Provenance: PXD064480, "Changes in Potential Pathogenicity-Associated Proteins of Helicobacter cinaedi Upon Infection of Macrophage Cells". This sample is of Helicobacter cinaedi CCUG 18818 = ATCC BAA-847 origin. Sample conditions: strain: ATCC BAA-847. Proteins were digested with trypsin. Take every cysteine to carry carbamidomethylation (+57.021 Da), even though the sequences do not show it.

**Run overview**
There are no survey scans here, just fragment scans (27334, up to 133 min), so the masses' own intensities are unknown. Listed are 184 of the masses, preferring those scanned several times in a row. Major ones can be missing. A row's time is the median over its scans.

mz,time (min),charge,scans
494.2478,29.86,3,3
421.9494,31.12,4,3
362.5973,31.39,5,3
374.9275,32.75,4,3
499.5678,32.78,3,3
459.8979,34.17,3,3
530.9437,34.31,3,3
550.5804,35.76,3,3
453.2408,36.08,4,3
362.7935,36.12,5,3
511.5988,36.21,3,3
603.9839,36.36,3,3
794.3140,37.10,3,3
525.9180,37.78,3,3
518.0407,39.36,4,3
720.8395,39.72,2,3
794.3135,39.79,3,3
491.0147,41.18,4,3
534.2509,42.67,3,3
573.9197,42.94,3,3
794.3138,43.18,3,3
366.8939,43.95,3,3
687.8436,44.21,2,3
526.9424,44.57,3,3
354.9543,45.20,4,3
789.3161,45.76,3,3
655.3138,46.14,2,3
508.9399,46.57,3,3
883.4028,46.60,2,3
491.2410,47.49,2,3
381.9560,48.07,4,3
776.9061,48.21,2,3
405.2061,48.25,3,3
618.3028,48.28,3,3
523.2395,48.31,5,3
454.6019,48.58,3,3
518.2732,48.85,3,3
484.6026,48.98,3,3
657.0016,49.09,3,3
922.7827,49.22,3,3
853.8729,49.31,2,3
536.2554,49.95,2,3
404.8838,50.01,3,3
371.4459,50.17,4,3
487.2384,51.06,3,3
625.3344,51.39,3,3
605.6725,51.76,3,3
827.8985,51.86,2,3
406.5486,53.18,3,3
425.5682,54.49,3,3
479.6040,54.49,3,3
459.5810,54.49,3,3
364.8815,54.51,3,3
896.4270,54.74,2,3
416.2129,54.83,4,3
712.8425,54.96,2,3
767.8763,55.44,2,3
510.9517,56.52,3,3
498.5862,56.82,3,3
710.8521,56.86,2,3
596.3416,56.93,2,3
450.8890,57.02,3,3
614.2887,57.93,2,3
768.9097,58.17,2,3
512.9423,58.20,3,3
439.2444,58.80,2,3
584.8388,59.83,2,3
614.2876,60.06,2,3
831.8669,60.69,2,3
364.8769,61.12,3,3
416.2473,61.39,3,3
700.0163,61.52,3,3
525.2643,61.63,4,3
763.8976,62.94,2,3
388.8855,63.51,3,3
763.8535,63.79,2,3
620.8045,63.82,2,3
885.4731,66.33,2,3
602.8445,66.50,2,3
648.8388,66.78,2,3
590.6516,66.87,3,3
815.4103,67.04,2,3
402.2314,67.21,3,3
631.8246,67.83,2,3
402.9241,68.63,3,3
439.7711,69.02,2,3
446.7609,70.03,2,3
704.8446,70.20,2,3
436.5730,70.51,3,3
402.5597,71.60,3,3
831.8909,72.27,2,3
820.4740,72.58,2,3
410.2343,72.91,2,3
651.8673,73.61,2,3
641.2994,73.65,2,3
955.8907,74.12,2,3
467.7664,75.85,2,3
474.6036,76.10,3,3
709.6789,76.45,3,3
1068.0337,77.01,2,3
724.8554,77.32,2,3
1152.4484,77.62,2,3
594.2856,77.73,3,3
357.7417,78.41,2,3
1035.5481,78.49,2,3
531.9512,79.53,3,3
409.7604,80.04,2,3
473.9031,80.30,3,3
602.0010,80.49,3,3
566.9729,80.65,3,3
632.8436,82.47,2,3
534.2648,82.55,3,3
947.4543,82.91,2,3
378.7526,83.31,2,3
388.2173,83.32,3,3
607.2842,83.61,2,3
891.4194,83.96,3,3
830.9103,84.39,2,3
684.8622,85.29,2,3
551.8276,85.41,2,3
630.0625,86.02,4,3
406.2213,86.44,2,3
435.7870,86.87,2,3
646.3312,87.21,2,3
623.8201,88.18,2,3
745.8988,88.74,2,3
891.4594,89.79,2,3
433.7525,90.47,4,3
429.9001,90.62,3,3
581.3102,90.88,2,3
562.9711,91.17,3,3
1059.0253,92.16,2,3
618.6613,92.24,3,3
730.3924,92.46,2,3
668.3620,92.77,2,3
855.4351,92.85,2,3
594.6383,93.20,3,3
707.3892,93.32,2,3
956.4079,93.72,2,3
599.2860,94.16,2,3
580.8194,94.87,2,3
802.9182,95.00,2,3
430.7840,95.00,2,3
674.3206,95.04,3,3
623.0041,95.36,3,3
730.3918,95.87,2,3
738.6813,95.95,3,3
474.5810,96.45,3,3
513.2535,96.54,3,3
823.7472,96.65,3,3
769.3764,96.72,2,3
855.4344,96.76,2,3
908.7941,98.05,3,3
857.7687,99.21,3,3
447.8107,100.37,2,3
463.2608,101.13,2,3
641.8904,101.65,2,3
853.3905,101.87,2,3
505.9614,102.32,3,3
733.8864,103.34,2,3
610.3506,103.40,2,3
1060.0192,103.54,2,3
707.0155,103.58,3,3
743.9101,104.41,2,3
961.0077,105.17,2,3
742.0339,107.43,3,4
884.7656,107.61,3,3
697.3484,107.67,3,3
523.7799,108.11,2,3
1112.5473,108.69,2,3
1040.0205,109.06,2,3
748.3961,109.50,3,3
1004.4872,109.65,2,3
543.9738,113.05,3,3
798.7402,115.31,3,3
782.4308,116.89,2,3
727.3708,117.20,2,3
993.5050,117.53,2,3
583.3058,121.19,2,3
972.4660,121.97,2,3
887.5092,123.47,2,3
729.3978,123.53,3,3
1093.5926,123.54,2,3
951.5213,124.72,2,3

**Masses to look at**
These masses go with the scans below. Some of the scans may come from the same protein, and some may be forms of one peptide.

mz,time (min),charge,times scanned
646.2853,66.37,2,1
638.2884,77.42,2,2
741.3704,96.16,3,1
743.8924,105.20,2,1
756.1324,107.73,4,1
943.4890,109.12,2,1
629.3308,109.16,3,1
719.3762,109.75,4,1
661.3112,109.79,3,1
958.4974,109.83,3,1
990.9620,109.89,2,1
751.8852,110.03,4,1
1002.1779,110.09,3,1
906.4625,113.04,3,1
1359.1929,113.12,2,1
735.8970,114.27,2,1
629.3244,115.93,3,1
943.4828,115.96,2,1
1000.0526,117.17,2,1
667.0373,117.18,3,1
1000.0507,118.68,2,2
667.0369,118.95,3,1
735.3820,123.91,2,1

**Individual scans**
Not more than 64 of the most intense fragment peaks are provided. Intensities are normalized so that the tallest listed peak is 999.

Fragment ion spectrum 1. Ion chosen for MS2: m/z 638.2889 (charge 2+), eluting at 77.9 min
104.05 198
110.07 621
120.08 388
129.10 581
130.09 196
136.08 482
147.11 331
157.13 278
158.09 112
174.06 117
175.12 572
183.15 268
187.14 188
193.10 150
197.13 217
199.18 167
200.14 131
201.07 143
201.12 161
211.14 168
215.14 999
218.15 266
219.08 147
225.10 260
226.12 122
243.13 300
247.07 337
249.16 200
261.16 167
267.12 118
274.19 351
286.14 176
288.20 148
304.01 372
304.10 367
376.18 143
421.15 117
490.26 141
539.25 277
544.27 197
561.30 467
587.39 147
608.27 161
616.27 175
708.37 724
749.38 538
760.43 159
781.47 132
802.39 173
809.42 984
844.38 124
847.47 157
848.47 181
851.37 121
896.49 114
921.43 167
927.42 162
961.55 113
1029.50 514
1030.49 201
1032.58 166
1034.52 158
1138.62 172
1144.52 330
Sequences that fit:
1. MDGYTFASEVR (0.99)
Fragment matches: 175.12 is y1 | 274.19 is y2 | 490.26 is y4 | 561.30 is y5 | 708.37 is y6 | 809.42 is y7 | 1029.50 is y9 | 1144.52 is y10 | 247.07 is b2 | 304.10 is b3 | 158.09 is y1-NH3 | 544.27 is y5-NH3 | 219.08 is a2 | 104.05 is immonium M | 120.08 is immonium F | 136.08 is immonium Y

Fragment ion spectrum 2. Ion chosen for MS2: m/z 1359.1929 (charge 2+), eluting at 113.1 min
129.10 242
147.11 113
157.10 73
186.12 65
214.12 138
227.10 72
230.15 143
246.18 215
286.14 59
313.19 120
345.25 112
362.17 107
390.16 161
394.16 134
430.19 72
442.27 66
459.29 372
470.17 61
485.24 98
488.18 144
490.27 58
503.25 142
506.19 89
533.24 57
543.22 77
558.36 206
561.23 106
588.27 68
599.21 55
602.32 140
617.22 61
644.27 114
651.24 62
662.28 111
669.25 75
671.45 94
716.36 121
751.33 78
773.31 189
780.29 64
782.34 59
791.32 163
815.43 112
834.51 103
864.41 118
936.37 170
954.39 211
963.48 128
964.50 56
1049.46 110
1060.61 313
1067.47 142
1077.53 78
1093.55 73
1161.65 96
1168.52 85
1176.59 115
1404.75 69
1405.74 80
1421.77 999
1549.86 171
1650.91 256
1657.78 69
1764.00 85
Sequences that fit:
1. GVESGMTEYITKPYTPEYLVNVVK (0.99)
Fragment matches: 147.11 is y1 | 246.18 is y2 | 345.25 is y3 | 459.29 is y4 | 558.36 is y5 | 671.45 is y6 | 834.51 is y7 | 1060.61 is y9 | 1161.65 is y10 | 1421.77 is y12 | 1549.86 is y13 | 1650.91 is y14 | 1764.00 is y15 | 157.10 is b2 | 286.14 is b3 | 430.19 is b5 | 561.23 is b6 | 662.28 is b7 | 791.32 is b8 | 954.39 is b9 | 1067.47 is b10 | 1168.52 is b11 | 1657.78 is b15 | 442.27 is y4-NH3 | 1404.75 is y12-NH3 | 543.22 is b6-H2O | 644.27 is b7-H2O | 773.31 is b8-H2O | 936.37 is b9-H2O | 1049.46 is b10-H2O | 129.10 is a2 | 533.24 is a6 | 186.12 is internal-VN-CO | 214.12 is internal-VN | 227.10 is internal-PE | 230.15 is internal-TK | 313.19 is internal-VNV | 362.17 is internal-PYT | 390.16 is internal-PEY | 394.16 is internal-TEY | 490.27 is internal-TKPY | 503.25 is internal-PEYL | 588.27 is internal-PYTPE | 602.32 is internal-PEYLV | 716.36 is internal-PEYLVN | 751.33 is internal-PYTPEY

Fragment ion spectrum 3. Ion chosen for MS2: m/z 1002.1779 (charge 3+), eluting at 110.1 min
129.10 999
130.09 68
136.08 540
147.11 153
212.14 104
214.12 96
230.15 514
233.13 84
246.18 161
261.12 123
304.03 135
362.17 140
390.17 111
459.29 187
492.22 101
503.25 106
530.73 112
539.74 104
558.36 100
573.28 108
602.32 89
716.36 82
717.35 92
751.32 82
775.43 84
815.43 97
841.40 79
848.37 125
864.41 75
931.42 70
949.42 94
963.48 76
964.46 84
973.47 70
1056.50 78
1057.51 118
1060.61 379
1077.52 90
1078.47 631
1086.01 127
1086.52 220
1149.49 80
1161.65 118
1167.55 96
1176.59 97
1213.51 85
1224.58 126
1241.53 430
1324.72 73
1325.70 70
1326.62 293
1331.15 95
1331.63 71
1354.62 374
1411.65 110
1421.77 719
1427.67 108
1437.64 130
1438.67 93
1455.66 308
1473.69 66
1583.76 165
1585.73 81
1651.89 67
Compared with scan 2, this peptide measures about 287.14 Da heavier. Recurring here: that scan's y1, y2, y4, y5, y9, y10 and y12. Shifted by that mass: that scan's b3 to 573.28 (b5 here), b6 to 848.37 (b8 here), b7 to 949.42 (b9 here), b8 to 1078.47 (b10 here), b9 to 1241.53 (b11 here).
Sequences that fit:
1. MRGVESGMTEYITKPYTPEYLVNVVK (0.99)
Fragment matches: 147.11 is y1 | 246.18 is y2 | 459.29 is y4 | 230.15 is y4 2+ | 558.36 is y5 | 1060.61 is y9 | 1161.65 is y10 | 1324.72 is y11 | 1421.77 is y12 | 775.43 is y13 2+ | 573.28 is b5 | 848.37 is b8 | 949.42 is b9 | 1078.47 is b10 | 539.74 is b10 2+ | 1241.53 is b11 | 1354.62 is b12 | 1455.66 is b13 | 1583.76 is b14 | 1086.01 is b19 2+ | 1167.55 is b20 2+ | 129.10 is y1-H2O | 130.09 is y1-NH3 | 931.42 is b9-H2O | 530.73 is b10-H2O 2+ | 1437.64 is b13-H2O | 1326.62 is a12 | 1427.67 is a13 | 214.12 is internal-VN | 233.13 is internal-PY-CO | 261.12 is internal-PY | 362.17 is internal-PYT | 390.17 is internal-PEY | 503.25 is internal-PEYL | 602.32 is internal-PEYLV | 716.36 is internal-PEYLVN | 136.08 is immonium Y | 1086.52 is b19 2+ isotope

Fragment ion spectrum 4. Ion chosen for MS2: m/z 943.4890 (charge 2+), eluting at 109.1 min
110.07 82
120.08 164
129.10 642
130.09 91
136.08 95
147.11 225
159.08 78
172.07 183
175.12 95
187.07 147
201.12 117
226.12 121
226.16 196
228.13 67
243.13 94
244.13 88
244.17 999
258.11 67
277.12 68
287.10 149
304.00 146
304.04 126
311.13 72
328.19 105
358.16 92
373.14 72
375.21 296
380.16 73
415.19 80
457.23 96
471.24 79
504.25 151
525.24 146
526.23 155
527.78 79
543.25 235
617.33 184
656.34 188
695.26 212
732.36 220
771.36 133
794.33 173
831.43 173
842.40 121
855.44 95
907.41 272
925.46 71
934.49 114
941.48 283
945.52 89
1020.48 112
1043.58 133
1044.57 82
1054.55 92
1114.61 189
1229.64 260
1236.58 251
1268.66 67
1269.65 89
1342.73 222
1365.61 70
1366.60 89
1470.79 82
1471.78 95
Sequences that fit:
1. NGDKQLDAVLVDIEMPK isolated at M+1 (0.99)
Fragment matches: 147.11 is y1 | 244.17 is y2 | 375.21 is y3 | 504.25 is y4 | 617.33 is y5 | 732.36 is y6 | 831.43 is y7 | 1043.58 is y9 | 1114.61 is y10 | 1229.64 is y11 | 1342.73 is y12 | 1470.79 is y13 | 172.07 is b2 | 287.10 is b3 | 415.19 is b4 | 543.25 is b5 | 656.34 is b6 | 771.36 is b7 | 842.40 is b8 | 941.48 is b9 | 471.24 is b9 2+ | 1054.55 is b10 | 527.78 is b10 2+ | 1268.66 is b12 | 129.10 is y1-H2O | 130.09 is y1-NH3 | 226.16 is y2-H2O | 525.24 is b5-H2O | 526.23 is b5-NH3 | 934.49 is precursor-NH3 2+ | 159.08 is internal-DA-CO | 187.07 is internal-DA | 243.13 is internal-IE | 328.19 is internal-LVD | 358.16 is internal-DIE | 457.23 is internal-VDIE | 1269.65 is b12 isotope | 1471.78 is y13 isotope

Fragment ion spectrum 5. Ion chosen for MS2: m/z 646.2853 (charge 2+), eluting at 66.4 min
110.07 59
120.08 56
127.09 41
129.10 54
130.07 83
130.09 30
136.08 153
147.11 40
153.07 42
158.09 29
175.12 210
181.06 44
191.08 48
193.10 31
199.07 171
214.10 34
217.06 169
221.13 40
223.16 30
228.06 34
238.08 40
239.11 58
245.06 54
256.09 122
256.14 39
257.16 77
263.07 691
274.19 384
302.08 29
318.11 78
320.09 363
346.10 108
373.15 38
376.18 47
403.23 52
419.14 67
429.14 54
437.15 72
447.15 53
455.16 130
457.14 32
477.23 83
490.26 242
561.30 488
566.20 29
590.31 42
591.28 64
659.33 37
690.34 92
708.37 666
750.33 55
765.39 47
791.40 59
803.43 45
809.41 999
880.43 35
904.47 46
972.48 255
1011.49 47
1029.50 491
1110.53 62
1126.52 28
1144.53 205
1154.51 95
Relative to scan 1, the neutral mass is about 15.99 Da heavier. Shared peaks include that scan's y1, y2, y4, y5, y6, y7, y9 and y10. Shifted by that mass: that scan's b2 to 263.07, b3 to 320.09.
Sequences that fit:
1. M[Oxidation]DGYTFASEVR (0.99)
Fragment matches: 175.12 is y1 | 274.19 is y2 | 403.23 is y3 | 490.26 is y4 | 561.30 is y5 | 708.37 is y6 | 809.41 is y7 | 972.48 is y8 | 1029.50 is y9 | 1144.53 is y10 | 263.07 is b2 | 320.09 is b3 | 158.09 is y1-NH3 | 257.16 is y2-NH3 | 791.40 is y7-H2O | 1011.49 is y9-H2O | 1126.52 is y10-H2O | 199.07 is b2-CH4SO | 245.06 is b2-H2O | 256.09 is b3-CH4SO | 302.08 is b3-H2O | 566.20 is b5-H2O | 120.08 is immonium F | 136.08 is immonium Y

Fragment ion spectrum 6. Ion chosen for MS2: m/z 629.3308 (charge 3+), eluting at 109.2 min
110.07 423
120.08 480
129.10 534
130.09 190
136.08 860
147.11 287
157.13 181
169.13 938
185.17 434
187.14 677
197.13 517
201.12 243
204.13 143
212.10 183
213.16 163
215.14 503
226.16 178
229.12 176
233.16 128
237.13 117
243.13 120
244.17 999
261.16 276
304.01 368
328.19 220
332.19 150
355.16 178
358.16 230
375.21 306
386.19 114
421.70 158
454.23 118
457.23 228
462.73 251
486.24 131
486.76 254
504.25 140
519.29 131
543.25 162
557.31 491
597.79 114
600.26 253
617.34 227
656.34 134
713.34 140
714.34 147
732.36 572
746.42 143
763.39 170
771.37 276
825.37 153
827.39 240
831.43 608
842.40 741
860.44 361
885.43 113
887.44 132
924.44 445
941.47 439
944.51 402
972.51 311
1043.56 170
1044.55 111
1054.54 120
Sequences that fit:
1. NGDKQLDAVLVDIEMPK isolated at M+1 (0.99)
Fragment matches: 147.11 is y1 | 244.17 is y2 | 375.21 is y3 | 504.25 is y4 | 617.34 is y5 | 732.36 is y6 | 831.43 is y7 | 944.51 is y8 | 543.25 is b5 | 656.34 is b6 | 771.37 is b7 | 386.19 is b7 2+ | 842.40 is b8 | 421.70 is b8 2+ | 941.47 is b9 | 1054.54 is b10 | 129.10 is y1-H2O | 130.09 is y1-NH3 | 226.16 is y2-H2O | 486.24 is y4-H2O | 714.34 is y6-H2O | 825.37 is b8-NH3 | 924.44 is b9-NH3 | 462.73 is b9-NH3 2+ | 328.19 is internal-LVD | 358.16 is internal-DIE

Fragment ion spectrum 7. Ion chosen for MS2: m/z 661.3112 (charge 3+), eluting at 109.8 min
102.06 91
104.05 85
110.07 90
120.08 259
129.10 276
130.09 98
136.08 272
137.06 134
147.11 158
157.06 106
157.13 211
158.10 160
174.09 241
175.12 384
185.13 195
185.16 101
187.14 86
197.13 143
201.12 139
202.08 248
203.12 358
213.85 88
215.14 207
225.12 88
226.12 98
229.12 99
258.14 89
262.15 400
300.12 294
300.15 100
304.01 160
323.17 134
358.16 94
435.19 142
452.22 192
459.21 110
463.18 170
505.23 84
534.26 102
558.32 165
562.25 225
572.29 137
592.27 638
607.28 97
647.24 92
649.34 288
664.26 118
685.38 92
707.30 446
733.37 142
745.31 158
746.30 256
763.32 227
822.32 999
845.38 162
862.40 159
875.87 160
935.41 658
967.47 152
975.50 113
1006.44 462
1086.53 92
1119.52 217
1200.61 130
Sequences that fit:
1. NSPSDYVVLAIDDSNTDR isolated at M+1 (0.99)
Fragment matches: 175.12 is y1 | 505.23 is y4 | 592.27 is y5 | 707.30 is y6 | 822.32 is y7 | 935.41 is y8 | 1006.44 is y9 | 1119.52 is y10 | 202.08 is b2 | 664.26 is b6 | 763.32 is b7 | 862.40 is b8 | 459.21 is y8-H2O 2+ | 647.24 is b6-NH3 | 745.31 is b7-H2O | 746.30 is b7-NH3 | 845.38 is b8-NH3 | 174.09 is a2 | 157.13 is internal-LA-CO | 185.13 is internal-LA | 201.12 is internal-ID-CO | 229.12 is internal-ID | 300.12 is internal-PSD | 300.15 is internal-AID | 463.18 is internal-PSDY | 562.25 is internal-PSDYV | 136.08 is immonium Y

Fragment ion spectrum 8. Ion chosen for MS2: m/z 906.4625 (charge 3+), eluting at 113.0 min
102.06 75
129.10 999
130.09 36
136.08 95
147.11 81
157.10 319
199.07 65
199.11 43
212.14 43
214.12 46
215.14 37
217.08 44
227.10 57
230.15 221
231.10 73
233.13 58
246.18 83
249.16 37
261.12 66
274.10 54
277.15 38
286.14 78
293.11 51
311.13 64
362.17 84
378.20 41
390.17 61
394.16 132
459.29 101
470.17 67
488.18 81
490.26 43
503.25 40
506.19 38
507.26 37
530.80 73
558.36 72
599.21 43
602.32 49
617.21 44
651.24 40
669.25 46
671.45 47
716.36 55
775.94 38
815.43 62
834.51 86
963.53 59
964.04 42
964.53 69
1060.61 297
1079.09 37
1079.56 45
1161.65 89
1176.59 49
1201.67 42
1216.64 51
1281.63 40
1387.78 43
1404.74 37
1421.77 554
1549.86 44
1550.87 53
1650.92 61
Same neutral mass as scan 2, at another charge and at about the same time. Recurring here: that scan's y5, y6, y7, y9, y10, y12, y13 and y14.
Sequences that fit:
1. GVESGMTEYITKPYTPEYLVNVVK (0.99)
Fragment matches: 147.11 is y1 | 246.18 is y2 | 459.29 is y4 | 230.15 is y4 2+ | 558.36 is y5 | 671.45 is y6 | 834.51 is y7 | 1060.61 is y9 | 530.80 is y9 2+ | 1161.65 is y10 | 1421.77 is y12 | 1549.86 is y13 | 1650.92 is y14 | 964.04 is y16 2+ | 1079.09 is y18 2+ | 1216.64 is y21 2+ | 157.10 is b2 | 286.14 is b3 | 130.09 is y1-NH3 | 1404.74 is y12-NH3 | 129.10 is a2 | 199.07 is internal-ES-H2O | 199.11 is internal-TP | 214.12 is internal-VN | 215.14 is internal-IT | 217.08 is internal-ES | 227.10 is internal-PE | 231.10 is internal-TE | 233.13 is internal-PY-CO | 249.16 is internal-YI-CO | 261.12 is internal-PY | 274.10 is internal-ESG | 277.15 is internal-YI | 293.11 is internal-EY | 362.17 is internal-PYT | 378.20 is internal-YIT | 390.17 is internal-PEY | 394.16 is internal-TEY | 490.26 is internal-TKPY | 503.25 is internal-PEYL | 602.32 is internal-PEYLV | 716.36 is internal-PEYLVN | 102.06 is immonium E | 136.08 is immonium Y | 1550.87 is y13 isotope

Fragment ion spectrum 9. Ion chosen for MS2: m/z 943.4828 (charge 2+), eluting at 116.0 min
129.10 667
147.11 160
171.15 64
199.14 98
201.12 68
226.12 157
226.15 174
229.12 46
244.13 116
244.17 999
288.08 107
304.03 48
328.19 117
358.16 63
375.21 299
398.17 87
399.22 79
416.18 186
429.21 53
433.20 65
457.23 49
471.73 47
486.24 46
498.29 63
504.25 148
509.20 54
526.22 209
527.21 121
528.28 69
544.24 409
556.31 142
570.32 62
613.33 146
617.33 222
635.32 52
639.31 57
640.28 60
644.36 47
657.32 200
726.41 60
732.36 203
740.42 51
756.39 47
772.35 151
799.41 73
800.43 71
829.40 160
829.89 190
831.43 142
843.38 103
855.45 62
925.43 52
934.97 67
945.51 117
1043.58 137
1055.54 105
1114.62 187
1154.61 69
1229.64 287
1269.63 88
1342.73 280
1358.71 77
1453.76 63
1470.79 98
Sequences that fit:
1. N[Deamidated]GDKQLDAVLVDIEMPK (0.95)
Fragment matches: 147.11 is y1 | 244.17 is y2 | 375.21 is y3 | 504.25 is y4 | 617.33 is y5 | 732.36 is y6 | 831.43 is y7 | 1043.58 is y9 | 1114.62 is y10 | 1229.64 is y11 | 1342.73 is y12 | 1470.79 is y13 | 288.08 is b3 | 416.18 is b4 | 544.24 is b5 | 657.32 is b6 | 772.35 is b7 | 843.38 is b8 | 471.73 is b9 2+ | 1055.54 is b10 | 1154.61 is b11 | 1269.63 is b12 | 635.32 is b12 2+ | 756.39 is b14 2+ | 129.10 is y1-H2O | 226.15 is y2-H2O | 486.24 is y4-H2O | 1453.76 is y13-NH3 | 398.17 is b4-H2O | 526.22 is b5-H2O | 527.21 is b5-NH3 | 639.31 is b6-H2O | 925.43 is b9-NH3 | 934.97 is precursor-NH3 2+ | 201.12 is internal-LD-CO | 229.12 is internal-LD | 244.13 is internal-DK | 328.19 is internal-LVD | 358.16 is internal-DIE | 399.22 is internal-LDAV | 429.21 is internal-GDKQ | 457.23 is internal-VDIE

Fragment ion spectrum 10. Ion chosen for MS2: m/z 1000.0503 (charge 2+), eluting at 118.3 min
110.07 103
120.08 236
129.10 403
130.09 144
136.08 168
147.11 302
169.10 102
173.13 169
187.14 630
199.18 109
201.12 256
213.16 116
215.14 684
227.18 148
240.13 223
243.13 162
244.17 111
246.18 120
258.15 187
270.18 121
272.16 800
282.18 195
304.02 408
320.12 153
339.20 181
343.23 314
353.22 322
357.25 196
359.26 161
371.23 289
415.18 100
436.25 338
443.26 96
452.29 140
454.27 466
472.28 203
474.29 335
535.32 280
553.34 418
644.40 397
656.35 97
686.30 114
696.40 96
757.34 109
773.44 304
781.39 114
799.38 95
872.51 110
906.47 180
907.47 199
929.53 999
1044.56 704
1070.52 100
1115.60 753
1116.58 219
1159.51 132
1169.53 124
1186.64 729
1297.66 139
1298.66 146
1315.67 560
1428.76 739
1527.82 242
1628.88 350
Sequences that fit:
1. TLGVTVLEAAN[Deamidated]GVEGLDIVK (0.99)
Fragment matches: 147.11 is y1 | 246.18 is y2 | 359.26 is y3 | 474.29 is y4 | 644.40 is y6 | 773.44 is y7 | 872.51 is y8 | 929.53 is y9 | 1044.56 is y10 | 1115.60 is y11 | 1186.64 is y12 | 1315.67 is y13 | 1428.76 is y14 | 1527.82 is y15 | 1628.88 is y16 | 215.14 is b2 | 272.16 is b3 | 371.23 is b4 | 472.28 is b5 | 129.10 is y1-H2O | 130.09 is y1-NH3 | 1297.66 is y13-H2O | 353.22 is b4-H2O | 454.27 is b5-H2O | 553.34 is b6-H2O | 187.14 is a2 | 244.17 is a3 | 343.23 is a4 | 173.13 is internal-VT-CO | 201.12 is internal-VT | 213.16 is internal-VL | 240.13 is internal-GVT-H2O | 243.13 is internal-LE | 258.15 is internal-GVT | 270.18 is internal-LGV | 415.18 is internal-EGLD | 1298.66 is y13-H2O isotope

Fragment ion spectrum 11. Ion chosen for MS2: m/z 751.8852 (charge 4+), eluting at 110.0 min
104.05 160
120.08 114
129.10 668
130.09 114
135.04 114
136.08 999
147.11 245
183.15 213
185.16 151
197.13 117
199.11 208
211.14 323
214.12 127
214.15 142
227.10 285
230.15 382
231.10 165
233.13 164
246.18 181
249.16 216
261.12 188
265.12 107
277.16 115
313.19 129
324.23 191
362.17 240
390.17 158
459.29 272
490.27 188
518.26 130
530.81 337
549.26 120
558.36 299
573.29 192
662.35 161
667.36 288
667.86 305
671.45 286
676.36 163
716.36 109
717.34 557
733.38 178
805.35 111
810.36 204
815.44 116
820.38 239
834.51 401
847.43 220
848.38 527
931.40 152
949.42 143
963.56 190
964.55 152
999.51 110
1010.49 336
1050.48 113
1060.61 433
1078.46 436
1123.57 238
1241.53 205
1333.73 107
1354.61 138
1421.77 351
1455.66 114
Same neutral mass as scan 3, at another charge and at about the same time. Recurring here: that scan's b13, y1, y2, y4, y4 2+, y5, y9 and y12.
Sequences that fit:
1. MRGVESGMTEYITKPYTPEYLVNVVK (0.99)
Fragment matches: 147.11 is y1 | 246.18 is y2 | 459.29 is y4 | 230.15 is y4 2+ | 558.36 is y5 | 671.45 is y6 | 834.51 is y7 | 963.56 is y8 | 1060.61 is y9 | 530.81 is y9 2+ | 1421.77 is y12 | 573.29 is b5 | 717.34 is b7 | 848.38 is b8 | 949.42 is b9 | 1078.46 is b10 | 1241.53 is b11 | 1354.61 is b12 | 1455.66 is b13 | 129.10 is y1-H2O | 130.09 is y1-NH3 | 931.40 is b9-H2O | 820.38 is a8 | 199.11 is internal-TP | 214.12 is internal-VN | 227.10 is internal-PE | 231.10 is internal-TE | 233.13 is internal-PY-CO | 249.16 is internal-YI-CO | 261.12 is internal-PY | 265.12 is internal-YT | 277.16 is internal-YI | 313.19 is internal-VNV | 362.17 is internal-PYT | 390.17 is internal-PEY | 490.27 is internal-TKPY | 716.36 is internal-PEYLVN | 104.05 is immonium M | 136.08 is immonium Y

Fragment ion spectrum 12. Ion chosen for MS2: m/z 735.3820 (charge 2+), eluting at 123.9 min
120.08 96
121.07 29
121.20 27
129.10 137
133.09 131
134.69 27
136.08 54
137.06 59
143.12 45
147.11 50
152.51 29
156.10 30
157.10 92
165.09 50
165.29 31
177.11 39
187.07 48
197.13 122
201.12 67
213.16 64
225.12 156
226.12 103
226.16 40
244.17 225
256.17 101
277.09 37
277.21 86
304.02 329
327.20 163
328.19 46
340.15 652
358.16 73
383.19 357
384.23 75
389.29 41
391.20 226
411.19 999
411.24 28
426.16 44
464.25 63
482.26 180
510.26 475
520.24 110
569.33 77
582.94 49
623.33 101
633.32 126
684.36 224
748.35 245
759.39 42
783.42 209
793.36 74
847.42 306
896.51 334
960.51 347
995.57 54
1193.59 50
Sequences that fit:
1. [Gln->pyro-Glu]-QLDAVLVDIEM[Oxidation]PK (0.99)
Fragment matches: 147.11 is y1 | 244.17 is y2 | 391.20 is y3 | 520.24 is y4 | 633.32 is y5 | 748.35 is y6 | 847.42 is y7 | 960.51 is y8 | 225.12 is b2 | 340.15 is b3 | 411.19 is b4 | 510.26 is b5 | 623.33 is b6 | 129.10 is y1-H2O | 327.20 is y3-CH4SO | 569.33 is y5-CH4SO | 684.36 is y6-CH4SO | 783.42 is y7-CH4SO | 896.51 is y8-CH4SO | 995.57 is y9-CH4SO | 197.13 is a2 | 383.19 is a4 | 482.26 is a5 | 187.07 is internal-DA | 213.16 is internal-VL | 277.09 is internal-EM[Oxidation] | 328.19 is internal-LVD | 358.16 is internal-DIE

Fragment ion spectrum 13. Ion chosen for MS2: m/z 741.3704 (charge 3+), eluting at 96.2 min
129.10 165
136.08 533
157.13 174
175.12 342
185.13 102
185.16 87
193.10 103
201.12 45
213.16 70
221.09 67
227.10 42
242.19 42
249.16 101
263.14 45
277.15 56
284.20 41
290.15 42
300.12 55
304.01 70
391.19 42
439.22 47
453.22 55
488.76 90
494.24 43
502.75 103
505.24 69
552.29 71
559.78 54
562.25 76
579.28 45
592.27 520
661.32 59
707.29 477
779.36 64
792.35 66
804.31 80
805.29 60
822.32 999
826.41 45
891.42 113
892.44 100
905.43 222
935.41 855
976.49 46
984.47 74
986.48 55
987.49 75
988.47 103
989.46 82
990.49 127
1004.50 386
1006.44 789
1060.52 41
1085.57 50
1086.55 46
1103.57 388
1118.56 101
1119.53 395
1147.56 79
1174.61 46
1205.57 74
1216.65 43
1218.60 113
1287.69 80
Sequences that fit:
1. IKNSPSDYVVLAIDDSNTDR (0.98)
Fragment matches: 175.12 is y1 | 290.15 is y2 | 391.19 is y3 | 505.24 is y4 | 592.27 is y5 | 707.29 is y6 | 822.32 is y7 | 935.41 is y8 | 1006.44 is y9 | 1119.53 is y10 | 1218.60 is y11 | 242.19 is b2 | 905.43 is b8 | 453.22 is b8 2+ | 1004.50 is b9 | 502.75 is b9 2+ | 1103.57 is b10 | 552.29 is b10 2+ | 1216.65 is b11 | 1287.69 is b12 | 804.31 is y7-H2O | 805.29 is y7-NH3 | 987.49 is b9-NH3 | 494.24 is b9-NH3 2+ | 1085.57 is b10-H2O | 1086.55 is b10-NH3 | 157.13 is internal-LA-CO | 185.13 is internal-LA | 185.16 is internal-VL-CO | 213.16 is internal-VL | 263.14 is internal-YV | 284.20 is internal-VLA | 300.12 is internal-PSD | 562.25 is internal-PSDYV | 661.32 is internal-PSDYVV | 136.08 is immonium Y

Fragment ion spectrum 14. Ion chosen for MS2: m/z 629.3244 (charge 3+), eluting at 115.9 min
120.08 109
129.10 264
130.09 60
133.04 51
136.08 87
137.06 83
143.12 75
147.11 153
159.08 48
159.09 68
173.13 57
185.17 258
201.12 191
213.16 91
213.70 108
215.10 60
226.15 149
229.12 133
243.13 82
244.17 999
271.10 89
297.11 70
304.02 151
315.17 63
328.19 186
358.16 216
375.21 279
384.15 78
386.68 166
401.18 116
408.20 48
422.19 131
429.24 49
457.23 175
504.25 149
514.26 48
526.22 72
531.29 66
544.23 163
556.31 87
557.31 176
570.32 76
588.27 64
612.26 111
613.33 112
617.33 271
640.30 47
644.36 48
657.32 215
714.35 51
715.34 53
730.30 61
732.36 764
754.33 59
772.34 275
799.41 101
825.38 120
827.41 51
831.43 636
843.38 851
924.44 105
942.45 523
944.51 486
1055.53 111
The same neutral mass as scan 9, in a different charge state and at about the same time. Shared peaks include scan 9's b10, y1, y2, y3, y4, y5, y6 and y7.
Sequences that fit:
1. N[Deamidated]GDKQLDAVLVDIEMPK (0.98)
Fragment matches: 147.11 is y1 | 244.17 is y2 | 375.21 is y3 | 504.25 is y4 | 617.33 is y5 | 732.36 is y6 | 831.43 is y7 | 944.51 is y8 | 544.23 is b5 | 657.32 is b6 | 772.34 is b7 | 386.68 is b7 2+ | 843.38 is b8 | 422.19 is b8 2+ | 942.45 is b9 | 1055.53 is b10 | 129.10 is y1-H2O | 130.09 is y1-NH3 | 226.15 is y2-H2O | 714.35 is y6-H2O | 715.34 is y6-NH3 | 526.22 is b5-H2O | 640.30 is b6-NH3 | 754.33 is b7-H2O | 825.38 is b8-H2O | 924.44 is b9-H2O | 185.17 is internal-VL-CO | 201.12 is internal-LD-CO | 213.16 is internal-VL | 215.10 is internal-VD | 229.12 is internal-LD | 243.13 is internal-IE | 328.19 is internal-LVD | 358.16 is internal-DIE | 457.23 is internal-VDIE

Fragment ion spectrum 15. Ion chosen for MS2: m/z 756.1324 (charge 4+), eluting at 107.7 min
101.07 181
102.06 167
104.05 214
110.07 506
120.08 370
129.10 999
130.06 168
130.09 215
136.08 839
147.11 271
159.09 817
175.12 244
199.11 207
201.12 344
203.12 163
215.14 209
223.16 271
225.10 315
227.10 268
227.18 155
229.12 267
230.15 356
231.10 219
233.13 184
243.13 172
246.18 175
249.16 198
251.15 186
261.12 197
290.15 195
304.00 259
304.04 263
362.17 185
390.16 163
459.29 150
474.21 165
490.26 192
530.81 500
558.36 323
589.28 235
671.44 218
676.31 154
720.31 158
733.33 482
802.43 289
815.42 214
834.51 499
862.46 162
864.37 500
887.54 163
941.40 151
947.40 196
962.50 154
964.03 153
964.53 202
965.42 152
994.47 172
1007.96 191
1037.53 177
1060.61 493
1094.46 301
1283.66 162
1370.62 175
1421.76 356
Sequences that fit:
1. M[Oxidation]RGVESGMTEYITKPYTPEYLVNVVK isolated at M+1 (0.99)
Fragment matches: 147.11 is y1 | 246.18 is y2 | 459.29 is y4 | 230.15 is y4 2+ | 558.36 is y5 | 671.44 is y6 | 834.51 is y7 | 1060.61 is y9 | 530.81 is y9 2+ | 1421.76 is y12 | 964.03 is y16 2+ | 589.28 is b5 | 676.31 is b6 | 733.33 is b7 | 864.37 is b8 | 965.42 is b9 | 1094.46 is b10 | 1370.62 is b12 | 129.10 is y1-H2O | 130.09 is y1-NH3 | 947.40 is b9-H2O | 474.21 is b9-H2O 2+ | 199.11 is internal-TP | 201.12 is internal-VE-CO | 215.14 is internal-IT | 227.10 is internal-PE | 229.12 is internal-VE | 231.10 is internal-TE | 233.13 is internal-PY-CO | 261.12 is internal-PY | 362.17 is internal-PYT | 390.16 is internal-PEY | 490.26 is internal-TKPY | 102.06 is immonium E | 104.05 is immonium M | 136.08 is immonium Y | 964.53 is y16 2+ isotope

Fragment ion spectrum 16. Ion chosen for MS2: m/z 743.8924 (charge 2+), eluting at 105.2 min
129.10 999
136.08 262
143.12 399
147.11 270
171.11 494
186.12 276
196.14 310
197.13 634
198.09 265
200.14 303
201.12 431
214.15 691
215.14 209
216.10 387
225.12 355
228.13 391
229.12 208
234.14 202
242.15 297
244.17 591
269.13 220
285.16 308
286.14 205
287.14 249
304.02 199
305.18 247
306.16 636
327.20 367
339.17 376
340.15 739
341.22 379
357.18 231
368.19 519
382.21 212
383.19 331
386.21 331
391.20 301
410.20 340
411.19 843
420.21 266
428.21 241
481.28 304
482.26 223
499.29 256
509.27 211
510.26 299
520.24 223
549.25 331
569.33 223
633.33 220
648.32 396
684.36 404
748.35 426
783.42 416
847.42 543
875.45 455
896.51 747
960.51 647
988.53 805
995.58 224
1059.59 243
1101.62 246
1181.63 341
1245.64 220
Relative to scan 12, the neutral mass is about 17.02 Da heavier. Recurring here: scan 12's y1, y2, y3, y4, y5, y6, y7 and y8. Shifted by that mass: that scan's b2 to 242.15, b3 to 357.18, b4 to 428.21.
Sequences that fit:
1. QLDAVLVDIEM[Oxidation]PK (0.99)
Fragment matches: 147.11 is y1 | 244.17 is y2 | 391.20 is y3 | 520.24 is y4 | 633.33 is y5 | 748.35 is y6 | 847.42 is y7 | 960.51 is y8 | 1245.64 is y11 | 242.15 is b2 | 357.18 is b3 | 428.21 is b4 | 129.10 is y1-H2O | 327.20 is y3-CH4SO | 569.33 is y5-CH4SO | 684.36 is y6-CH4SO | 783.42 is y7-CH4SO | 896.51 is y8-CH4SO | 995.58 is y9-CH4SO | 225.12 is b2-NH3 | 339.17 is b3-H2O | 340.15 is b3-NH3 | 411.19 is b4-NH3 | 509.27 is b5-H2O | 510.26 is b5-NH3 | 214.15 is a2 | 286.14 is internal-DAV
Likely interfering peptide: VANTIINIVEDAKS (2+), giving 171.11 is b2 | 234.14 is y2 | 285.16 is b3 | 305.18 is y3 | 386.21 is b4 | 420.21 is y4 | 549.25 is y5 | 648.32 is y6 | 875.45 is y8 | 988.53 is y9 | 1101.62 is y10

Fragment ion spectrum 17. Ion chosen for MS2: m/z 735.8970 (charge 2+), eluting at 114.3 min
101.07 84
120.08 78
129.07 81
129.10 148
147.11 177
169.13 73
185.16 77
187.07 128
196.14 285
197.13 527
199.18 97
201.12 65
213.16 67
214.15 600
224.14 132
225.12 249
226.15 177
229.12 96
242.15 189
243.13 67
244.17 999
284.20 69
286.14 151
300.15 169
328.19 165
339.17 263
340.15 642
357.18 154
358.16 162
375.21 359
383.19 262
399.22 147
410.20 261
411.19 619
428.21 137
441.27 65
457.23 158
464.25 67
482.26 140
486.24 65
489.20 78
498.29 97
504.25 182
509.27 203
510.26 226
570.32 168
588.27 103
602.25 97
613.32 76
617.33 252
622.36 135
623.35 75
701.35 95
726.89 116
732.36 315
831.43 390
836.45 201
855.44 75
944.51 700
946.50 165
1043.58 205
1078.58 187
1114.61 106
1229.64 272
Against scan 16, the neutral mass is about 15.99 Da lighter. The peaks in common include that scan's b2, b3, b4, y1 and y2. Moved by the same mass: that scan's y3 to 375.21, y4 to 504.25, y5 to 617.33, y6 to 732.36, y7 to 831.43.
Sequences that fit:
1. QLDAVLVDIEMPK (0.99)
Fragment matches: 147.11 is y1 | 244.17 is y2 | 375.21 is y3 | 504.25 is y4 | 617.33 is y5 | 732.36 is y6 | 831.43 is y7 | 944.51 is y8 | 1043.58 is y9 | 1114.61 is y10 | 1229.64 is y11 | 242.15 is b2 | 357.18 is b3 | 428.21 is b4 | 129.10 is y1-H2O | 226.15 is y2-H2O | 486.24 is y4-H2O | 224.14 is b2-H2O | 225.12 is b2-NH3 | 339.17 is b3-H2O | 340.15 is b3-NH3 | 410.20 is b4-H2O | 411.19 is b4-NH3 | 509.27 is b5-H2O | 510.26 is b5-NH3 | 622.36 is b6-H2O | 836.45 is b8-H2O | 1078.58 is b10-H2O | 101.07 is a1 | 214.15 is a2 | 726.89 is precursor-H2O 2+ | 185.16 is internal-VL-CO | 187.07 is internal-DA | 201.12 is internal-LD-CO | 213.16 is internal-VL | 229.12 is internal-LD | 243.13 is internal-IE | 284.20 is internal-AVL | 286.14 is internal-DAV | 300.15 is internal-LDA | 328.19 is internal-LVD | 358.16 is internal-DIE | 399.22 is internal-LDAV | 441.27 is internal-LVDI | 457.23 is internal-VDIE | 489.20 is internal-DIEM

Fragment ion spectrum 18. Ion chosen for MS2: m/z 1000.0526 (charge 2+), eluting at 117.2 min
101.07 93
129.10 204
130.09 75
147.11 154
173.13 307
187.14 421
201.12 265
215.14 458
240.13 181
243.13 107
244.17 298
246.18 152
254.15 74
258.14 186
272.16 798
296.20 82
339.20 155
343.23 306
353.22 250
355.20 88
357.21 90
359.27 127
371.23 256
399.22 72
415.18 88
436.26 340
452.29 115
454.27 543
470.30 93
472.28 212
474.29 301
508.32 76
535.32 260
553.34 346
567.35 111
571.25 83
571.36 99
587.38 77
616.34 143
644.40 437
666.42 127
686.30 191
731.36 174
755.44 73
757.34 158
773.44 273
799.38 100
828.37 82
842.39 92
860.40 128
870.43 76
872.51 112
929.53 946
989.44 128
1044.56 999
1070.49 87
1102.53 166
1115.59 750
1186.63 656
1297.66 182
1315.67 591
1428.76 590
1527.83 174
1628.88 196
The same precursor as scan 10. The peaks in common include scan 10's y9, y10, y11, y12, y13, y14, y15 and y16.
Sequences that fit:
1. TLGVTVLEAAN[Deamidated]GVEGLDIVK (0.99)
Fragment matches: 147.11 is y1 | 246.18 is y2 | 359.27 is y3 | 474.29 is y4 | 587.38 is y5 | 644.40 is y6 | 773.44 is y7 | 872.51 is y8 | 929.53 is y9 | 1044.56 is y10 | 1115.59 is y11 | 1186.63 is y12 | 1315.67 is y13 | 1428.76 is y14 | 1527.83 is y15 | 1628.88 is y16 | 215.14 is b2 | 272.16 is b3 | 371.23 is b4 | 472.28 is b5 | 129.10 is y1-H2O | 130.09 is y1-NH3 | 755.44 is y7-H2O | 1297.66 is y13-H2O | 254.15 is b3-H2O | 353.22 is b4-H2O | 454.27 is b5-H2O | 553.34 is b6-H2O | 666.42 is b7-H2O | 187.14 is a2 | 244.17 is a3 | 343.23 is a4 | 173.13 is internal-VT-CO | 201.12 is internal-VT | 240.13 is internal-GVT-H2O | 243.13 is internal-LE | 258.14 is internal-GVT | 399.22 is internal-VEGL | 415.18 is internal-EGLD

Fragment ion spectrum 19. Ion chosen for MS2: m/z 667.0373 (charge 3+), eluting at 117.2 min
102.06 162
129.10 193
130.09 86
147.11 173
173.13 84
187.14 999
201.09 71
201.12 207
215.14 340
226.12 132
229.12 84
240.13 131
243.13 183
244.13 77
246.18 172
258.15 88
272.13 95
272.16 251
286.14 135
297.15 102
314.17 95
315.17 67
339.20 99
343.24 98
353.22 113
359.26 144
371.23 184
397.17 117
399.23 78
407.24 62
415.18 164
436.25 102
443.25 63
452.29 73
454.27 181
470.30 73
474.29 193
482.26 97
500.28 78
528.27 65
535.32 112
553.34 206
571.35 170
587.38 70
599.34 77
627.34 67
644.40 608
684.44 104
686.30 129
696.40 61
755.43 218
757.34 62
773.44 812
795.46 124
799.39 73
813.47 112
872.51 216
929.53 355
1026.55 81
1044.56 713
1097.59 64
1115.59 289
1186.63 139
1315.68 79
The same neutral mass as scan 18, in a different charge state and at about the same time. The peaks in common include scan 18's y6, y7, y8, y9, y10, y11, y12 and y13.
Sequences that fit:
1. TLGVTVLEAAN[Deamidated]GVEGLDIVK (0.99)
Fragment matches: 147.11 is y1 | 246.18 is y2 | 359.26 is y3 | 474.29 is y4 | 587.38 is y5 | 644.40 is y6 | 773.44 is y7 | 872.51 is y8 | 929.53 is y9 | 1044.56 is y10 | 1115.59 is y11 | 1186.63 is y12 | 1315.68 is y13 | 215.14 is b2 | 272.16 is b3 | 371.23 is b4 | 813.47 is b8 | 129.10 is y1-H2O | 130.09 is y1-NH3 | 755.43 is y7-H2O | 1026.55 is y10-H2O | 1097.59 is y11-H2O | 353.22 is b4-H2O | 454.27 is b5-H2O | 553.34 is b6-H2O | 795.46 is b8-H2O | 187.14 is a2 | 343.24 is a4 | 173.13 is internal-VT-CO | 201.09 is internal-EA | 201.12 is internal-VT | 229.12 is internal-VE | 240.13 is internal-GVT-H2O | 243.13 is internal-LE | 258.15 is internal-GVT | 272.13 is internal-EAA | 286.14 is internal-GVE | 314.17 is internal-LEA | 399.23 is internal-VEGL | 415.18 is internal-EGLD | 443.25 is internal-TVLE | 102.06 is immonium E

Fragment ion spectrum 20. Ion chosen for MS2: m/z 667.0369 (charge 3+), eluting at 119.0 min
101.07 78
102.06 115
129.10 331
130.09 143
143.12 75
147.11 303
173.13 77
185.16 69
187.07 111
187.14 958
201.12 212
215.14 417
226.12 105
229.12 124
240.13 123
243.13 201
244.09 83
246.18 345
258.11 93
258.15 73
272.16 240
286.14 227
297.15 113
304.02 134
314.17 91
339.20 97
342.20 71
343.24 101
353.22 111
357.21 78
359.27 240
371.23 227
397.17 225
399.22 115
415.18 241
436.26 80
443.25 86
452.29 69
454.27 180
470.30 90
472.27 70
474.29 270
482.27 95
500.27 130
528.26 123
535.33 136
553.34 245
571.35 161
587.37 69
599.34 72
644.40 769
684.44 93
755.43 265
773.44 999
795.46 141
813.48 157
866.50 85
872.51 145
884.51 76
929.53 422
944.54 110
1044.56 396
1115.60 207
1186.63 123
Same precursor as scan 19, but 2 min later. Recurring here: that scan's y5, y6, y7, y8, y9, y10, y11 and y12.
Sequences that fit:
1. TLGVTVLEAAN[Deamidated]GVEGLDIVK (0.99)
Fragment matches: 147.11 is y1 | 246.18 is y2 | 359.27 is y3 | 474.29 is y4 | 587.37 is y5 | 644.40 is y6 | 773.44 is y7 | 872.51 is y8 | 929.53 is y9 | 1044.56 is y10 | 1115.60 is y11 | 1186.63 is y12 | 215.14 is b2 | 272.16 is b3 | 371.23 is b4 | 472.27 is b5 | 813.48 is b8 | 884.51 is b9 | 129.10 is y1-H2O | 130.09 is y1-NH3 | 755.43 is y7-H2O | 353.22 is b4-H2O | 454.27 is b5-H2O | 553.34 is b6-H2O | 795.46 is b8-H2O | 866.50 is b9-H2O | 187.14 is a2 | 343.24 is a4 | 173.13 is internal-VT-CO | 187.07 is internal-AN[Deamidated] | 201.12 is internal-VT | 229.12 is internal-VE | 240.13 is internal-GVT-H2O | 243.13 is internal-LE | 244.09 is internal-AN[Deamidated]G | 258.11 is internal-AAN[Deamidated] | 258.15 is internal-GVT | 286.14 is internal-GVE | 314.17 is internal-LEA | 342.20 is internal-VLE | 357.21 is internal-GVTV | 399.22 is internal-VEGL | 415.18 is internal-EGLD | 102.06 is immonium E

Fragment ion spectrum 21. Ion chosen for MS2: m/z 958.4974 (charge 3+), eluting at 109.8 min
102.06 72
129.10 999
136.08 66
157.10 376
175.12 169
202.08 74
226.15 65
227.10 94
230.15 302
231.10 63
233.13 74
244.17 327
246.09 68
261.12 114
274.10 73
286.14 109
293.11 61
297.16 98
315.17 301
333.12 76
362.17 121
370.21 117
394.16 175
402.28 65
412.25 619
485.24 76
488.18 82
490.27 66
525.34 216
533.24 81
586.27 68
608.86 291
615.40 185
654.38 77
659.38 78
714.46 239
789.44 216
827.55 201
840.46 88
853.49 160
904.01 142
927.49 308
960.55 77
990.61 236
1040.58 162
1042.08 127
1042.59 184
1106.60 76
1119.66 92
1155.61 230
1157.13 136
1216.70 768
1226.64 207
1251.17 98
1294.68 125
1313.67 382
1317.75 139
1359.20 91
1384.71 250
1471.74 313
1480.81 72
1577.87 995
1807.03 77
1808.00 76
Relative to scan 2, the neutral mass is about 156.10 Da heavier. Shared peaks include scan 2's b2 and b3. Shifted by that mass: scan 2's y2 to 402.28 (y3 here), y4 to 615.40 (y5 here), y5 to 714.46 (y6 here), y6 to 827.55 (y7 here), y7 to 990.61 (y8 here).
Sequences that fit:
1. GVESGMTEYITKPYTPEYLVNVVKR (0.99)
Fragment matches: 175.12 is y1 | 402.28 is y3 | 615.40 is y5 | 714.46 is y6 | 827.55 is y7 | 990.61 is y8 | 1119.66 is y9 | 1216.70 is y10 | 608.86 is y10 2+ | 1317.75 is y11 | 659.38 is y11 2+ | 1480.81 is y12 | 1577.87 is y13 | 789.44 is y13 2+ | 853.49 is y14 2+ | 1807.03 is y15 | 904.01 is y15 2+ | 960.55 is y16 2+ | 1042.08 is y17 2+ | 1106.60 is y18 2+ | 1157.13 is y19 2+ | 1251.17 is y21 2+ | 1294.68 is y22 2+ | 1359.20 is y23 2+ | 157.10 is b2 | 286.14 is b3 | 129.10 is a2 | 226.15 is internal-KP | 227.10 is internal-PE | 230.15 is internal-TK | 231.10 is internal-TE | 233.13 is internal-PY-CO | 261.12 is internal-PY | 274.10 is internal-ESG | 293.11 is internal-EY | 362.17 is internal-PYT | 394.16 is internal-TEY | 490.27 is internal-TKPY | 102.06 is immonium E | 136.08 is immonium Y | 1042.59 is y17 2+ isotope
Likely interfering peptide: LSNMSASADISWELPAPK (2+), giving 244.17 is y2 | 315.17 is b3 | 412.25 is y4 | 525.34 is y5 | 533.24 is b5 | 654.38 is y6 | 840.46 is y7 | 927.49 is y8 | 1040.58 is y9 | 1155.61 is y10 | 1226.64 is y11 | 1313.67 is y12 | 1384.71 is y13 | 1471.74 is y14

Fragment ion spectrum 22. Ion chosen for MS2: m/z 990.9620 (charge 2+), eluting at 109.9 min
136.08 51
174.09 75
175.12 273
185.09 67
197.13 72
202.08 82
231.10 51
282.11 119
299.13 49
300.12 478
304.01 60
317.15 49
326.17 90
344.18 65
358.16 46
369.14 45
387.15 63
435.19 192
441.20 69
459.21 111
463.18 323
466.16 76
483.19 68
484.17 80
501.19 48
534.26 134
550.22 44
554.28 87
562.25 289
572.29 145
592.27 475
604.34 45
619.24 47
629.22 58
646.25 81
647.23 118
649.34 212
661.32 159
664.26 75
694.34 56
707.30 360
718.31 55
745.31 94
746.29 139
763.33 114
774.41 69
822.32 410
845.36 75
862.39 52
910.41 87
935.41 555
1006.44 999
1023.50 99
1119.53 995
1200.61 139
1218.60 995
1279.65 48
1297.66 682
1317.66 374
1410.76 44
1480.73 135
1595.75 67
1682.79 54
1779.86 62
Compared with scan 13, the neutral mass is about 241.18 Da lighter. Shared peaks include that scan's y1, y5, y6, y7, y8, y9, y10 and y11. Moved by the same mass: scan 13's b8 to 664.26 (b6 here), b9 to 763.33 (b7 here), b10 to 862.39 (b8 here).
Sequences that fit:
1. NSPSDYVVLAIDDSNTDR (0.99)
Fragment matches: 175.12 is y1 | 592.27 is y5 | 707.30 is y6 | 822.32 is y7 | 935.41 is y8 | 1006.44 is y9 | 1119.53 is y10 | 1218.60 is y11 | 1317.66 is y12 | 1480.73 is y13 | 1595.75 is y14 | 1682.79 is y15 | 202.08 is b2 | 299.13 is b3 | 501.19 is b5 | 664.26 is b6 | 763.33 is b7 | 862.39 is b8 | 282.11 is b3-NH3 | 369.14 is b4-NH3 | 483.19 is b5-H2O | 484.17 is b5-NH3 | 646.25 is b6-H2O | 647.23 is b6-NH3 | 745.31 is b7-H2O | 845.36 is b8-NH3 | 174.09 is a2 | 185.09 is internal-SP | 300.12 is internal-PSD | 387.15 is internal-SPSD | 463.18 is internal-PSDY | 562.25 is internal-PSDYV | 661.32 is internal-PSDYVV | 136.08 is immonium Y
Likely interfering peptide: ITELDLPPQELESEIQK (2+), giving 344.18 is b3 | 572.29 is b5 | 1200.61 is y10 | 1297.66 is y11

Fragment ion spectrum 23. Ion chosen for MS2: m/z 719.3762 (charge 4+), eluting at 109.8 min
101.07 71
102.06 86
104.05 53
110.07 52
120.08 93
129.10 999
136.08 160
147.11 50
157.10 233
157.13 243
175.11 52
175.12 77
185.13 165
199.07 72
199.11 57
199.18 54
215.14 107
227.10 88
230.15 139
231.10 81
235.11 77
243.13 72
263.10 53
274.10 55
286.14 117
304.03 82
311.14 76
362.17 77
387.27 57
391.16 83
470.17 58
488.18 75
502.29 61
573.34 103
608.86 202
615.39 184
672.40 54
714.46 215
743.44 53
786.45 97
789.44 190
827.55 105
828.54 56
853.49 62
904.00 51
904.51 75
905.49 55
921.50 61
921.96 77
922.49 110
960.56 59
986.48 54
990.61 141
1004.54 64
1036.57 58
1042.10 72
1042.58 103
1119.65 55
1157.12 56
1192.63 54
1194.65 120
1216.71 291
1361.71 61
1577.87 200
Sequences that fit:
1. GVESGMTEYITKPYTPEYLVNVVKR isolated at M+1 (0.99)
Fragment matches: 175.12 is y1 | 615.39 is y5 | 714.46 is y6 | 827.55 is y7 | 990.61 is y8 | 1119.65 is y9 | 1216.71 is y10 | 608.86 is y10 2+ | 1577.87 is y13 | 789.44 is y13 2+ | 853.49 is y14 2+ | 904.00 is y15 2+ | 960.56 is y16 2+ | 1042.10 is y17 2+ | 1157.12 is y19 2+ | 157.10 is b2 | 286.14 is b3 | 129.10 is a2 | 199.11 is internal-TP | 215.14 is internal-IT | 227.10 is internal-PE | 230.15 is internal-TK | 231.10 is internal-TE | 274.10 is internal-ESG | 362.17 is internal-PYT | 102.06 is immonium E | 104.05 is immonium M | 136.08 is immonium Y | 904.51 is y15 2+ isotope

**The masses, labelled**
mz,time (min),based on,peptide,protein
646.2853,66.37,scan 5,M[Oxidation]DGYTFASEVR,cheA
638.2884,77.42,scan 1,MDGYTFASEVR,cheA
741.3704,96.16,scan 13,IKNSPSDYVVLAIDDSNTDR,cheA
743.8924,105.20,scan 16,QLDAVLVDIEM[Oxidation]PK,cheA
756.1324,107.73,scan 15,M[Oxidation]RGVESGMTEYITKPYTPEYLVNVVK isolated at M+1,cheA
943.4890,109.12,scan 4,NGDKQLDAVLVDIEMPK isolated at M+1,cheA
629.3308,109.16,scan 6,NGDKQLDAVLVDIEMPK isolated at M+1,cheA
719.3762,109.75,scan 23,GVESGMTEYITKPYTPEYLVNVVKR isolated at M+1,cheA
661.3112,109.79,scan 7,NSPSDYVVLAIDDSNTDR isolated at M+1,cheA
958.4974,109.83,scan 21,GVESGMTEYITKPYTPEYLVNVVKR,cheA
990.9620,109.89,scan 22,NSPSDYVVLAIDDSNTDR,cheA
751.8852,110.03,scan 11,MRGVESGMTEYITKPYTPEYLVNVVK,cheA
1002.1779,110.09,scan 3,MRGVESGMTEYITKPYTPEYLVNVVK,cheA
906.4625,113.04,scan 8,GVESGMTEYITKPYTPEYLVNVVK,cheA
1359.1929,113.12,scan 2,GVESGMTEYITKPYTPEYLVNVVK,cheA
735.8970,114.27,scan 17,QLDAVLVDIEMPK,cheA
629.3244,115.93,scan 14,N[Deamidated]GDKQLDAVLVDIEMPK,cheA
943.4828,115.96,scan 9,N[Deamidated]GDKQLDAVLVDIEMPK,cheA
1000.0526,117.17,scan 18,TLGVTVLEAAN[Deamidated]GVEGLDIVK,cheA
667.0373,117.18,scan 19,TLGVTVLEAAN[Deamidated]GVEGLDIVK,cheA
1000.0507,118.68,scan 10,TLGVTVLEAAN[Deamidated]GVEGLDIVK,cheA
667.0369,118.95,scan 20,TLGVTVLEAAN[Deamidated]GVEGLDIVK,cheA
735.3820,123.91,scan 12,[Gln->pyro-Glu]-QLDAVLVDIEM[Oxidation]PK,cheA

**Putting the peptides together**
- Scans 1, 2, 3, 4, 5, 6, 7, 8, 9, 10, 11, 12, 13, 14, 15, 16, 17, 18, 19, 20, 21, 22 and 23: 9 peptides of histidine kinase (cheA, A0AAI8QHY6). These scans cover residues 657-676, 685-732 and 755-781 of its 790 residues.